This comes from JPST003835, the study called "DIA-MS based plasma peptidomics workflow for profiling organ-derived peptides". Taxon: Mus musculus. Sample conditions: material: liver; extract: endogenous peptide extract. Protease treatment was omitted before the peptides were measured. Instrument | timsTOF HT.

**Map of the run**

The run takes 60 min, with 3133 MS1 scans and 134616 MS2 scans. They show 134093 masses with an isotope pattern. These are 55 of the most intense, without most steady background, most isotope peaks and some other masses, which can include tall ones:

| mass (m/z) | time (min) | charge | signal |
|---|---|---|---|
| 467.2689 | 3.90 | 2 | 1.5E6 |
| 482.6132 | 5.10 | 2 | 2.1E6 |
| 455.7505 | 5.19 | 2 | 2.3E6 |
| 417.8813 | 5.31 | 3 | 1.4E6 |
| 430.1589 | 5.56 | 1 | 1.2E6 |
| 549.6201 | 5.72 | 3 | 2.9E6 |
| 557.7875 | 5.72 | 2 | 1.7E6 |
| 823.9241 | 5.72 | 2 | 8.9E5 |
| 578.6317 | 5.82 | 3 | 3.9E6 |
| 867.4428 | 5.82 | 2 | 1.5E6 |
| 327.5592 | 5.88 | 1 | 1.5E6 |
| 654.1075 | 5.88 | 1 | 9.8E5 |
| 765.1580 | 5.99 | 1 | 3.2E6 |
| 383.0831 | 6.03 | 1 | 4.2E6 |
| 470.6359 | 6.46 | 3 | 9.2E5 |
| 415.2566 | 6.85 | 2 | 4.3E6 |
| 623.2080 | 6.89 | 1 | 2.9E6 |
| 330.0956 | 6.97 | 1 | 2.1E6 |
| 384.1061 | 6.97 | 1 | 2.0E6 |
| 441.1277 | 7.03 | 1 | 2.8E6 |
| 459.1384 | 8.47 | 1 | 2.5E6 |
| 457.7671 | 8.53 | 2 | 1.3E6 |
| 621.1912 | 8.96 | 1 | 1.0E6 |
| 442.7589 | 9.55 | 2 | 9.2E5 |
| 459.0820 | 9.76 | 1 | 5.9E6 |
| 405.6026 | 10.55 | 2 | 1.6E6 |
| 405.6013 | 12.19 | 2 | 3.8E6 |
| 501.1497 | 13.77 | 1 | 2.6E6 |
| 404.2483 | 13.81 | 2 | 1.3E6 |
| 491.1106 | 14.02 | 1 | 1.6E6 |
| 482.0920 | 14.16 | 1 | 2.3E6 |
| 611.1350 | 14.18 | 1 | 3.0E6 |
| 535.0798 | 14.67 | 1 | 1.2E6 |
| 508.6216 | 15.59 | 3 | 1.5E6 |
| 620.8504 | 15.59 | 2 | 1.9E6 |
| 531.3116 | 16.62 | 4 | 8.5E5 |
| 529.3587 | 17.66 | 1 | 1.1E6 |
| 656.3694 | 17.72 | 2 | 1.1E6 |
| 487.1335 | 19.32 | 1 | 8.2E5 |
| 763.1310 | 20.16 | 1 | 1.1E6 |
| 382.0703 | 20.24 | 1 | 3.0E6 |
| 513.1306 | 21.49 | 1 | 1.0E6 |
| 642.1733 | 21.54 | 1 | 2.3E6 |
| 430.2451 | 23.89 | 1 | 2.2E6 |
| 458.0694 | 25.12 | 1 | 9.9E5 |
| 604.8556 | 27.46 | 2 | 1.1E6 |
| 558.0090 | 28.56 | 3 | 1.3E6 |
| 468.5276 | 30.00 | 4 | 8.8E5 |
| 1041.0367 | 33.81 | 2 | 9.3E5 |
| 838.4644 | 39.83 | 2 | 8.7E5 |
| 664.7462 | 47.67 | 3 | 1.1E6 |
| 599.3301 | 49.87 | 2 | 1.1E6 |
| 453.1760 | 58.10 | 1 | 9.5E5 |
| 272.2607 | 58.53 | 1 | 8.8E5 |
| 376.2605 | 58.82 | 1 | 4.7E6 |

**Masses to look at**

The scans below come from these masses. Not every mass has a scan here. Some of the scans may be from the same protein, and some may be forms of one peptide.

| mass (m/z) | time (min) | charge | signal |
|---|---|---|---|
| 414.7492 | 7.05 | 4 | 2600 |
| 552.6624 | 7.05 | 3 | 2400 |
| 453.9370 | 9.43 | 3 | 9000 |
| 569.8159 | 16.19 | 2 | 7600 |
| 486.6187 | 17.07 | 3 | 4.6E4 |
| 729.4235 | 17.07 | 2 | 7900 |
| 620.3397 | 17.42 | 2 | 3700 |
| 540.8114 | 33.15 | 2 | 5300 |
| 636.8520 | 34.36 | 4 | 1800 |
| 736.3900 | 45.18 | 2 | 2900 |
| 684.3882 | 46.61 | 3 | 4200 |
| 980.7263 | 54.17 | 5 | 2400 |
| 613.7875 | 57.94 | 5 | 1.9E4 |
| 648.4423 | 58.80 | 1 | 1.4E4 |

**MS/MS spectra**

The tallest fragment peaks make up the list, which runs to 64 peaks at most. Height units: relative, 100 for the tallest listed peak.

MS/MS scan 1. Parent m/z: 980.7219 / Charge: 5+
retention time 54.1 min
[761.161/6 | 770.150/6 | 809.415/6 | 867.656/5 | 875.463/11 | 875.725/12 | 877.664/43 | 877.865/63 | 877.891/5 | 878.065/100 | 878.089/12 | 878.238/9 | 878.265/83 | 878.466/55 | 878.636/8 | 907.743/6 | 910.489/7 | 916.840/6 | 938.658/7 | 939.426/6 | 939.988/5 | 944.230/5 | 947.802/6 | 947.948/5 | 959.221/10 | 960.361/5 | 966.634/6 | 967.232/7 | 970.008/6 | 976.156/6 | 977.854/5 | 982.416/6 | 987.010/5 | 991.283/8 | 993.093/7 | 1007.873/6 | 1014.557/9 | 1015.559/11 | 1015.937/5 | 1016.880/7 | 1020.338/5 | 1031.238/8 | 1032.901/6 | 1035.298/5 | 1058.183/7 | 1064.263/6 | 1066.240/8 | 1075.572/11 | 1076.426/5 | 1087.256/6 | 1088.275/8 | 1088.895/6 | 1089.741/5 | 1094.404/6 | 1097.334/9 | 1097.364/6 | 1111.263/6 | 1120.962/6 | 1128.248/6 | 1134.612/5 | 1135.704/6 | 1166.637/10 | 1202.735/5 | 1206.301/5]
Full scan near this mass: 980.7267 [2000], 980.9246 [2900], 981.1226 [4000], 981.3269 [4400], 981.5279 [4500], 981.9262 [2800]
Interpreted peaks: -
Sequence: no confident match

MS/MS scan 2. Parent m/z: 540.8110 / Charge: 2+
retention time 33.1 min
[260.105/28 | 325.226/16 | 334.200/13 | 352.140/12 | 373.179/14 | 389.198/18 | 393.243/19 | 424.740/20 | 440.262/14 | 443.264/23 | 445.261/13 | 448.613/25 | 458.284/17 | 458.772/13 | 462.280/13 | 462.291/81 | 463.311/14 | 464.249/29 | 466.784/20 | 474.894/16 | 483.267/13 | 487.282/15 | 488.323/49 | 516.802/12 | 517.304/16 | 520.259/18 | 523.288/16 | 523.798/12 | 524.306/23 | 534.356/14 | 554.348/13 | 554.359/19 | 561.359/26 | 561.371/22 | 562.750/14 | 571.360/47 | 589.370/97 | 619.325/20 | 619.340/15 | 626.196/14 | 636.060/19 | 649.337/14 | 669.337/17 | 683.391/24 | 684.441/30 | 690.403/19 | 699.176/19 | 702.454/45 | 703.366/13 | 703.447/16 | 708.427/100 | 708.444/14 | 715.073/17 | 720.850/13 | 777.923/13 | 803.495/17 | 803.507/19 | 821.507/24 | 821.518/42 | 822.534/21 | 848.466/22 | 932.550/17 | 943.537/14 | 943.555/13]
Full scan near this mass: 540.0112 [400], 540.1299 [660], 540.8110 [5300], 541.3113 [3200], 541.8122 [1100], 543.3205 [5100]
Interpreted peaks:
| m/z | ion |
|---|---|
| 334.200 | y3 +TLT |
| 462.291 | y4 +K |
| 561.359 | y5 +V |
| 708.427 | y6 +F |
| 821.518 | y7 +I |
| 260.105 | b2 +MQ |
| 520.259 | b4 +IF |
| 619.325 | b5 +V |
| 848.466 | b7 +KT |
| 424.740 | b7²⁺ |
| 445.261 | y4-NH3 |
| 803.507 | y7-H2O |
| 932.550 | y8-NH3 |
| 943.537 | b8-H2O |
| 488.323 | int. IFVK |
Sequence: MQIFVKTLT [99%]
Source protein: Ubiquitin-ribosomal protein eL40 fusion protein (Uba52, P62984) (or a close relative)

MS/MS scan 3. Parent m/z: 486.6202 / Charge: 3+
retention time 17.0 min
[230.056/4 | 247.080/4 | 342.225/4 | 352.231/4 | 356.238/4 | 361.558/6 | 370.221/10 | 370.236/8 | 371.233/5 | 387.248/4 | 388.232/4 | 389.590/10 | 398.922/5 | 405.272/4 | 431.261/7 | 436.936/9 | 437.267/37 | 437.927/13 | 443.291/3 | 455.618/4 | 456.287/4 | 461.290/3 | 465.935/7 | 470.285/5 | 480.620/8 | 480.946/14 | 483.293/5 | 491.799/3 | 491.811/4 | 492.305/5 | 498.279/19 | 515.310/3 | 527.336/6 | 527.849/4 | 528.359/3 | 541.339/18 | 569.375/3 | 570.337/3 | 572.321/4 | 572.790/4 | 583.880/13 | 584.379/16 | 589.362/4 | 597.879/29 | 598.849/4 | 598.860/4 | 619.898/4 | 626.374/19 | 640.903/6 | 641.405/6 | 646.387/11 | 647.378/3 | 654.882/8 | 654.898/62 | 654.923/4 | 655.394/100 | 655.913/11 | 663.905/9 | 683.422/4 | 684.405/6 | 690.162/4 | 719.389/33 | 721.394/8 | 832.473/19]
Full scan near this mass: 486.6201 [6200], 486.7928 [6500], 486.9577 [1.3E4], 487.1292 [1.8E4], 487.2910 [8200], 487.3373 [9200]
Interpreted peaks:
| m/z | ion |
|---|---|
| 719.389 | y6 |
| 832.473 | y7 +L |
| 370.221 | b3 +NRV |
| 498.279 | b4 +Q |
| 626.374 | b5 +K |
| 370.236 | b6²⁺ +L |
| 491.799 | b8²⁺ +SR |
| 541.339 | b9²⁺ +V |
| 597.879 | b10²⁺ +I |
| 654.898 | b11²⁺ +N |
| 483.293 | b8-NH3²⁺ |
| 589.362 | b10-NH3²⁺ |
| 646.387 | b11-NH3²⁺ |
| 342.225 | a3 |
| 470.285 | a4 |
| 480.620 | p-H2O³⁺ |
| 480.946 | p-NH3³⁺ |
Sequence: NRVQKLSRVINM [99%]
Source protein: 26S proteasome non-ATPase regulatory subunit 6 (Psmd6, Q99JI4)

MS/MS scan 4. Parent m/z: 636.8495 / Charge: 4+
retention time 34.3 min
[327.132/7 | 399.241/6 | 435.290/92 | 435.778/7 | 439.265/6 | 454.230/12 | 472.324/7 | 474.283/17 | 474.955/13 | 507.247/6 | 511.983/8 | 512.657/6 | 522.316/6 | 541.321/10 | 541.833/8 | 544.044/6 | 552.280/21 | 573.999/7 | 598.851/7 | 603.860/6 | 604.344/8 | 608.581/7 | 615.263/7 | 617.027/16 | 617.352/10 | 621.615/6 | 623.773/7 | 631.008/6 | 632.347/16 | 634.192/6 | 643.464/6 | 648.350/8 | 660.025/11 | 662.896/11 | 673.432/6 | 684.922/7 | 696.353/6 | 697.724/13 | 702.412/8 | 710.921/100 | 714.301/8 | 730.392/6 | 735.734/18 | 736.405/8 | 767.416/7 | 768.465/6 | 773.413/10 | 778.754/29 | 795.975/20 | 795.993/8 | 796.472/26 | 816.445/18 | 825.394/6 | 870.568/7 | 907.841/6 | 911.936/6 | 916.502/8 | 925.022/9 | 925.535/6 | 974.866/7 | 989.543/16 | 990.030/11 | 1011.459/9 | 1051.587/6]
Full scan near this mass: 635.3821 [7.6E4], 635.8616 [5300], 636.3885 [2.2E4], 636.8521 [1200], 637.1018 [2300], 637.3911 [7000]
Interpreted peaks:
| m/z | ion |
|---|---|
| 435.290 | y7²⁺ |
| 541.321 | y9²⁺ +PD |
| 399.241 | y10³⁺ +N |
| 710.921 | y12²⁺ +PK |
| 474.283 | y12³⁺ |
| 511.983 | y13³⁺ +L |
| 795.975 | y14²⁺ +G |
| 573.999 | y15³⁺ +E |
| 925.022 | y16²⁺ +E |
| 617.027 | y16³⁺ |
| 989.543 | y17²⁺ +E |
| 660.025 | y17³⁺ |
| 697.724 | y18³⁺ +L |
| 735.734 | y19³⁺ +N |
| 778.754 | y20³⁺ +E |
| 816.445 | y21³⁺ +L |
| 454.230 | b4 |
| 696.353 | b6 +LE |
| 825.394 | b7 +E |
| 1011.459 | b9 +EG |
| 702.412 | y12-NH3²⁺ |
| 916.502 | y16-NH3²⁺ |
| 632.347 | p-H2O⁴⁺ |
| 327.132 | int. NPD |
| 552.280 | int. PKNPD |
| 796.472 | y14²⁺ 13C |
Sequence: PLENLEEEGLPKNPDLRIAQLR [99%]
Source protein: 26S proteasome non-ATPase regulatory subunit 6 (Psmd6, Q99JI4)

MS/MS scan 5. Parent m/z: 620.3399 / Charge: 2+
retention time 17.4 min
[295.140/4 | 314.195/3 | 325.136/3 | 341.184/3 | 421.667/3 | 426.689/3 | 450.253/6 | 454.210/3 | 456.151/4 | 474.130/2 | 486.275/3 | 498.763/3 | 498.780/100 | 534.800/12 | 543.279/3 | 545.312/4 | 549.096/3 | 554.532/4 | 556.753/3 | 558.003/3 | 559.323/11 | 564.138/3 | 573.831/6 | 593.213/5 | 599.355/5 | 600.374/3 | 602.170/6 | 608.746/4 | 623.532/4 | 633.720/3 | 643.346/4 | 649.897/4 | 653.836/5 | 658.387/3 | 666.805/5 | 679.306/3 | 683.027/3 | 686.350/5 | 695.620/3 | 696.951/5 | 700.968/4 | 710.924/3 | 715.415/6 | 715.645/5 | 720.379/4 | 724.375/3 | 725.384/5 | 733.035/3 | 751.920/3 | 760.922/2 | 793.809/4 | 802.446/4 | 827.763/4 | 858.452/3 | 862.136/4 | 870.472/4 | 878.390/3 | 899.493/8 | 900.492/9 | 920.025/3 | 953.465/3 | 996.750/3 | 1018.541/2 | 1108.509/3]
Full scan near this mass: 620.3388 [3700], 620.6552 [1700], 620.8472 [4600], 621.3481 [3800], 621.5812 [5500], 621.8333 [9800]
Interpreted peaks:
| m/z | ion |
|---|---|
| 559.323 | y5 |
| 658.387 | y6 +V |
| 715.415 | y7 +G |
| 802.446 | y8 +S |
| 899.493 | y9 +P |
| 450.253 | y9²⁺ |
| 498.780 | y10²⁺ +P |
| 341.184 | b4 |
| 900.492 | y9 13C |
Sequence: TAAPPSGVPSSIR [99%]
Source protein: Diphosphoinositol polyphosphate phosphohydrolase 2 (Nudt4, Q8R2U6)

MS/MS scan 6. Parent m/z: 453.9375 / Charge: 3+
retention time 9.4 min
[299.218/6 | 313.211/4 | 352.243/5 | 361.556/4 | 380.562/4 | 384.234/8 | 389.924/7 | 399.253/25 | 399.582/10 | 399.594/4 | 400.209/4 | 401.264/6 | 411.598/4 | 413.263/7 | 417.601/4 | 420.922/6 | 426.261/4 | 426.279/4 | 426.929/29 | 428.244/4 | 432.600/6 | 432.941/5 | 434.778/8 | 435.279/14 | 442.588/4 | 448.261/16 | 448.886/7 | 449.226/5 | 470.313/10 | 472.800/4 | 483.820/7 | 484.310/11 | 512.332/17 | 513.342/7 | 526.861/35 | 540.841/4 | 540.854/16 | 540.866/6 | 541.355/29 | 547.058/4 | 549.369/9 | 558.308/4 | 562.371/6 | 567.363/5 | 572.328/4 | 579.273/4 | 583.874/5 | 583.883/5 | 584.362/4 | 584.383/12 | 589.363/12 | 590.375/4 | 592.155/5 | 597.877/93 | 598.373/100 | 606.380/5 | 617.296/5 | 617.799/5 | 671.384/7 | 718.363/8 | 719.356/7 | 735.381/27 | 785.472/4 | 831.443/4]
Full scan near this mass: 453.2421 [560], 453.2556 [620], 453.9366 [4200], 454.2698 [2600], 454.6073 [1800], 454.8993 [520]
Interpreted peaks:
| m/z | ion |
|---|---|
| 735.381 | y6 |
| 384.234 | b3 +RVQ |
| 512.332 | b4 +K |
| 313.211 | b5²⁺ +L |
| 434.778 | b7²⁺ +SR |
| 484.310 | b8²⁺ +V |
| 540.854 | b9²⁺ +I |
| 597.877 | b10²⁺ +N |
| 671.384 | y6-CH4SO |
| 718.363 | y6-NH3 |
| 831.443 | y7-NH3 |
| 426.261 | b7-NH3²⁺ |
| 589.363 | b10-NH3²⁺ |
| 432.600 | p-CH4SO³⁺ |
| 448.261 | p-NH3³⁺ |
Sequence: RVQKLSRVINM[Oxidation] [99%]
Source protein: 26S proteasome non-ATPase regulatory subunit 6 (Psmd6, Q99JI4)

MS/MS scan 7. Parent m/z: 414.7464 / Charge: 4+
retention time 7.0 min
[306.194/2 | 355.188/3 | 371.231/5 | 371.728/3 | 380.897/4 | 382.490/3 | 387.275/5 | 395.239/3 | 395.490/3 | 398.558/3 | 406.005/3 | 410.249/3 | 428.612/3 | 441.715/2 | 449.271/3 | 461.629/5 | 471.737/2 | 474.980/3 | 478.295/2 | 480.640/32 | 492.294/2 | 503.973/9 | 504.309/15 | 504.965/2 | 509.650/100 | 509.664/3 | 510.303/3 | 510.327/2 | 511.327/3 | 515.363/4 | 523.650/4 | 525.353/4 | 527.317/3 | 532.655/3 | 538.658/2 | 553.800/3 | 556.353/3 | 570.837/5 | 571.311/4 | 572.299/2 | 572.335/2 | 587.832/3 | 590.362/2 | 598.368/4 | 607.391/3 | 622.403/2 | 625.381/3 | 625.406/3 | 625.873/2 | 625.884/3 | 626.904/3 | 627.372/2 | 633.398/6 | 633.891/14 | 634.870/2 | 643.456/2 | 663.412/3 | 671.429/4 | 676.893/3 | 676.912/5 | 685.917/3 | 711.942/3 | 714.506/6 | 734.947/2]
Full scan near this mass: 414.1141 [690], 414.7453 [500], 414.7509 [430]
Interpreted peaks:
| m/z | ion |
|---|---|
| 387.275 | y3 +LVR |
| 515.363 | y4 +K |
| 643.456 | y5 +K |
| 714.506 | y6 +A |
| 428.612 | y11³⁺ |
| 461.629 | y12³⁺ +V |
| 480.640 | y13³⁺ +G |
| 509.650 | y14³⁺ +S |
| 382.490 | y14⁴⁺ |
| 471.737 | b9²⁺ |
| 571.311 | b11²⁺ +AK |
| 598.368 | y10-NH3²⁺ |
| 633.398 | y11-H2O²⁺ |
| 633.891 | y11-NH3²⁺ |
| 711.942 | y13-NH3²⁺ |
| 410.249 | p-H2O⁴⁺ |
Sequence: [Acetyl]-SSGVAARRDAKKLVR [99%]
Source protein: Zinc finger FYVE domain-containing protein 21 (Zfyve21, Q8VCM3)

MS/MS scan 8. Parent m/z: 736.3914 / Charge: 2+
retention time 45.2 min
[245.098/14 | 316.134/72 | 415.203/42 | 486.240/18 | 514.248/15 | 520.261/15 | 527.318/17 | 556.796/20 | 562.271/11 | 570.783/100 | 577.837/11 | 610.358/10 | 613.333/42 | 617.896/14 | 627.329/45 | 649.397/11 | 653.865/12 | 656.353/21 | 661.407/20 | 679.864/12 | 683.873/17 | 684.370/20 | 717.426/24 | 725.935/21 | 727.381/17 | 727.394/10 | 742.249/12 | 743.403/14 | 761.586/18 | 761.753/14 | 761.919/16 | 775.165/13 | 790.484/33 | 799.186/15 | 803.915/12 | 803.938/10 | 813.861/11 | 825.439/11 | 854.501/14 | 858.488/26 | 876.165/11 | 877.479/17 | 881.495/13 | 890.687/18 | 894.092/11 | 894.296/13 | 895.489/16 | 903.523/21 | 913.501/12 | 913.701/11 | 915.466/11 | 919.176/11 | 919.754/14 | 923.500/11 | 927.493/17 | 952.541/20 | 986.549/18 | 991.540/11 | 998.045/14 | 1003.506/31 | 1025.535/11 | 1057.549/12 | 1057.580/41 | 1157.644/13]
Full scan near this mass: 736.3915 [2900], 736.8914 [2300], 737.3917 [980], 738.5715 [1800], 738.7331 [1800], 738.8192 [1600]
Interpreted peaks:
| m/z | ion |
|---|---|
| 858.488 | y7 |
| 986.549 | y8 +Q |
| 1057.580 | y9 +A |
| 679.864 | y12²⁺ +MAV |
| 245.098 | b2 +[Acetyl]-AM |
| 316.134 | b3 +A |
| 415.203 | b4 +V |
| 486.240 | b5 +A |
| 1003.506 | b9 |
| 570.783 | b10²⁺ +H |
| 627.329 | b11²⁺ +L |
| 683.873 | b12²⁺ +L |
| 562.271 | b10-NH3²⁺ |
| 727.381 | p-H2O²⁺ |
| 684.370 | b12²⁺ 13C |
Sequence: [Acetyl]-AMAVAQKFNHLLS [99%]
Source protein: Membrane progestin receptor alpha (Paqr7, Q80ZE4)

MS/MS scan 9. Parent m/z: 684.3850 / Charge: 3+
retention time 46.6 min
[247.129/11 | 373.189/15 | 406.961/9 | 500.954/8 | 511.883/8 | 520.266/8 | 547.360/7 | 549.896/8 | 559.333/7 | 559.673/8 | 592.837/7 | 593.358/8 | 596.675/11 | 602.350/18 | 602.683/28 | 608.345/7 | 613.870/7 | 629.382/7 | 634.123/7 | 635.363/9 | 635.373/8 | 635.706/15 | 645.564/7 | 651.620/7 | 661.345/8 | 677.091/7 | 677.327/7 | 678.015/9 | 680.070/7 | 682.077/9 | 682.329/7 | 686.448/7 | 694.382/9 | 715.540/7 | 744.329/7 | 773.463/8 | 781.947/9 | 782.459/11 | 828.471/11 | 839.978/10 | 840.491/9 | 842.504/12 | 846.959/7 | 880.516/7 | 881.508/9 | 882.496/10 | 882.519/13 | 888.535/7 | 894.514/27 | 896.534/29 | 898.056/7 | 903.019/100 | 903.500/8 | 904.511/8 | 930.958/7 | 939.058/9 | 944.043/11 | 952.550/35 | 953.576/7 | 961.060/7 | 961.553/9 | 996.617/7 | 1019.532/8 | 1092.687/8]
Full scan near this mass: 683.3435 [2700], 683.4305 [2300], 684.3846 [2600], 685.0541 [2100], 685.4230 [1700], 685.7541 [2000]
Interpreted peaks:
| m/z | ion |
|---|---|
| 247.129 | y2 +VE |
| 602.350 | y11²⁺ |
| 839.978 | y15²⁺ |
| 896.534 | y16²⁺ +I |
| 373.189 | b3 +MQI |
| 520.266 | b4 +F |
| 961.553 | b8 |
| 781.947 | b14²⁺ |
| 903.019 | b16²⁺ +LE |
| 952.550 | b17²⁺ +V |
| 894.514 | b16-NH3²⁺ |
| 944.043 | b17-NH3²⁺ |
Sequence: MQIFVKTLTGKTITLEVE [90%]
Source protein: Ubiquitin-ribosomal protein eL40 fusion protein (Uba52, P62984) (or a close relative)

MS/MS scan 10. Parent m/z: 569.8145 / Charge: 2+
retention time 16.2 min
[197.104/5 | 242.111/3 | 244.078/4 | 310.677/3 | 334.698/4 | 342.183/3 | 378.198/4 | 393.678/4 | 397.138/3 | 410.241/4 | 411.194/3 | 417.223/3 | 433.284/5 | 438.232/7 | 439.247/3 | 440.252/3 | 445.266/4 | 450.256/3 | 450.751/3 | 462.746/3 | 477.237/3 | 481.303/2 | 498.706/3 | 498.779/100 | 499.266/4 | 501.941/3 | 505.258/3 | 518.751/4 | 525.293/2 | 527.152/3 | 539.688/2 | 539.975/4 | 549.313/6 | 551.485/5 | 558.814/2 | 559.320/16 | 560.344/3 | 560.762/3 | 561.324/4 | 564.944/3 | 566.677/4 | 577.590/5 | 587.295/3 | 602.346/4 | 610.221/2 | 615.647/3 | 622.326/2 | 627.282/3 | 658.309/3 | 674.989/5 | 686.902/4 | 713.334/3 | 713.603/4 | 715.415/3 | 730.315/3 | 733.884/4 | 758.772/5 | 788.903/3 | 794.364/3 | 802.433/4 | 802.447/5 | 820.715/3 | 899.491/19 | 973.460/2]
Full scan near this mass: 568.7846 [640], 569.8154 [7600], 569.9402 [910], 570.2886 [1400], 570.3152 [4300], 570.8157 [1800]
Compared with scan 5, this peptide measures about 101.05 Da lighter. Shared peaks include that scan's y5, y7, y8, y9, y9²⁺ and y10²⁺.
Interpreted peaks:
| m/z | ion |
|---|---|
| 559.320 | y5 |
| 715.415 | y7 +GV |
| 802.447 | y8 +S |
| 899.491 | y9 +P |
| 450.256 | y9²⁺ |
| 498.779 | y10²⁺ +P |
| 525.293 | y11-H2O²⁺ |
Sequence: AAPPSGVPSSIR [90%]
Source protein: Diphosphoinositol polyphosphate phosphohydrolase 2 (Nudt4, Q8R2U6)

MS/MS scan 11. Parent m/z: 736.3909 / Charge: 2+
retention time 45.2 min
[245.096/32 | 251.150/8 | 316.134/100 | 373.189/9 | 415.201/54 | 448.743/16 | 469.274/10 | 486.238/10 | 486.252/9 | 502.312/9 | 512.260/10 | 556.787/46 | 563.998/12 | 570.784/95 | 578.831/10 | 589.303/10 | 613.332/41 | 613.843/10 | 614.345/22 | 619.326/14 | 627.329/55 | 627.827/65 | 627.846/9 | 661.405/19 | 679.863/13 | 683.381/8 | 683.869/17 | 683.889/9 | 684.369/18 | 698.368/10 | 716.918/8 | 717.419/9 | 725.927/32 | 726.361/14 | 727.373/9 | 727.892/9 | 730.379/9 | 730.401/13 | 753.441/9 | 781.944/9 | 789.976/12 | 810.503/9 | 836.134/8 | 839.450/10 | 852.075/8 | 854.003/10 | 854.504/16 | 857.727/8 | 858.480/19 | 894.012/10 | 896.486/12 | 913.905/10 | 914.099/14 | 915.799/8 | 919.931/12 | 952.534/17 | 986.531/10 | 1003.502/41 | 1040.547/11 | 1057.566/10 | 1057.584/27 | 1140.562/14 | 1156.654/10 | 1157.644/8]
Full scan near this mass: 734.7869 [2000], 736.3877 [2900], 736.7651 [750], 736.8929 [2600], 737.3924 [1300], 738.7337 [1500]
The same precursor as scan 8 and at about the same time. Shared peaks include scan 8's b9, b10²⁺, b11²⁺, b12²⁺, y7, y8, y9 and y12²⁺.
Interpreted peaks:
| m/z | ion |
|---|---|
| 469.274 | y4 |
| 730.379 | y6 +FN |
| 858.480 | y7 +K |
| 986.531 | y8 +Q |
| 1057.584 | y9 +A |
| 1156.654 | y10 +V |
| 578.831 | y10²⁺ |
| 614.345 | y11²⁺ +A |
| 679.863 | y12²⁺ +M |
| 245.096 | b2 +[Acetyl]-AM |
| 316.134 | b3 +A |
| 415.201 | b4 +V |
| 486.238 | b5 +A |
| 1003.502 | b9 |
| 1140.562 | b10 +H |
| 570.784 | b10²⁺ |
| 627.329 | b11²⁺ +L |
| 683.869 | b12²⁺ +L |
| 1040.547 | y9-NH3 |
| 727.373 | p-H2O²⁺ |
| 251.150 | int. HL |
| 373.189 | int. MAVA |
| 512.260 | int. FNHL |
| 627.827 | b11²⁺ 13C |
| 684.369 | b12²⁺ 13C |
Sequence: [Acetyl]-AMAVAQKFNHLLS [99%]
Source protein: Membrane progestin receptor alpha (Paqr7, Q80ZE4)

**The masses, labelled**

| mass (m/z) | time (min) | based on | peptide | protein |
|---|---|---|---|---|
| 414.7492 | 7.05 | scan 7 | [Acetyl]-SSGVAARRDAKKLVR | Zfyve21 |
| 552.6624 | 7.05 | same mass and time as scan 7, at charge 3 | [Acetyl]-SSGVAARRDAKKLVR | Zfyve21 |
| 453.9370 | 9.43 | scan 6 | RVQKLSRVINM[Oxidation] | Psmd6 |
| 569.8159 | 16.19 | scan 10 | AAPPSGVPSSIR | Nudt4 |
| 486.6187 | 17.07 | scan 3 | NRVQKLSRVINM | Psmd6 |
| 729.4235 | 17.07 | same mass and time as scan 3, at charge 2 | NRVQKLSRVINM | Psmd6 |
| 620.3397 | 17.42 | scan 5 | TAAPPSGVPSSIR | Nudt4 |
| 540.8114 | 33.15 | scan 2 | MQIFVKTLT | Uba52 (or a close relative) |
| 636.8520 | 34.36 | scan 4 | PLENLEEEGLPKNPDLRIAQLR | Psmd6 |
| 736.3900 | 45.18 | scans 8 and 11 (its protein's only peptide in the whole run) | [Acetyl]-AMAVAQKFNHLLS | Paqr7 (rests on one peptide) |
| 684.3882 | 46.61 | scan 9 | MQIFVKTLTGKTITLEVE | Uba52 (or a close relative) |
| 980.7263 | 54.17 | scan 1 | unknown | - |
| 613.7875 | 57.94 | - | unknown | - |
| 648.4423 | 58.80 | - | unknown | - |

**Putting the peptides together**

- Scans 2 and 9: 2 peptides of Ubiquitin-ribosomal protein eL40 fusion protein (Uba52, P62984). These scans cover residues 1-18 of its 128 residues. Each could also come from a close relative.
- Scans 3, 4 and 6: 3 peptides of 26S proteasome non-ATPase regulatory subunit 6 (Psmd6, Q99JI4). These scans cover residues 2-23 and 378-389 of its 389 residues.
- Scans 5 and 10: 2 peptides of Diphosphoinositol polyphosphate phosphohydrolase 2 (Nudt4, Q8R2U6). These scans cover residues 167-179 of its 179 residues.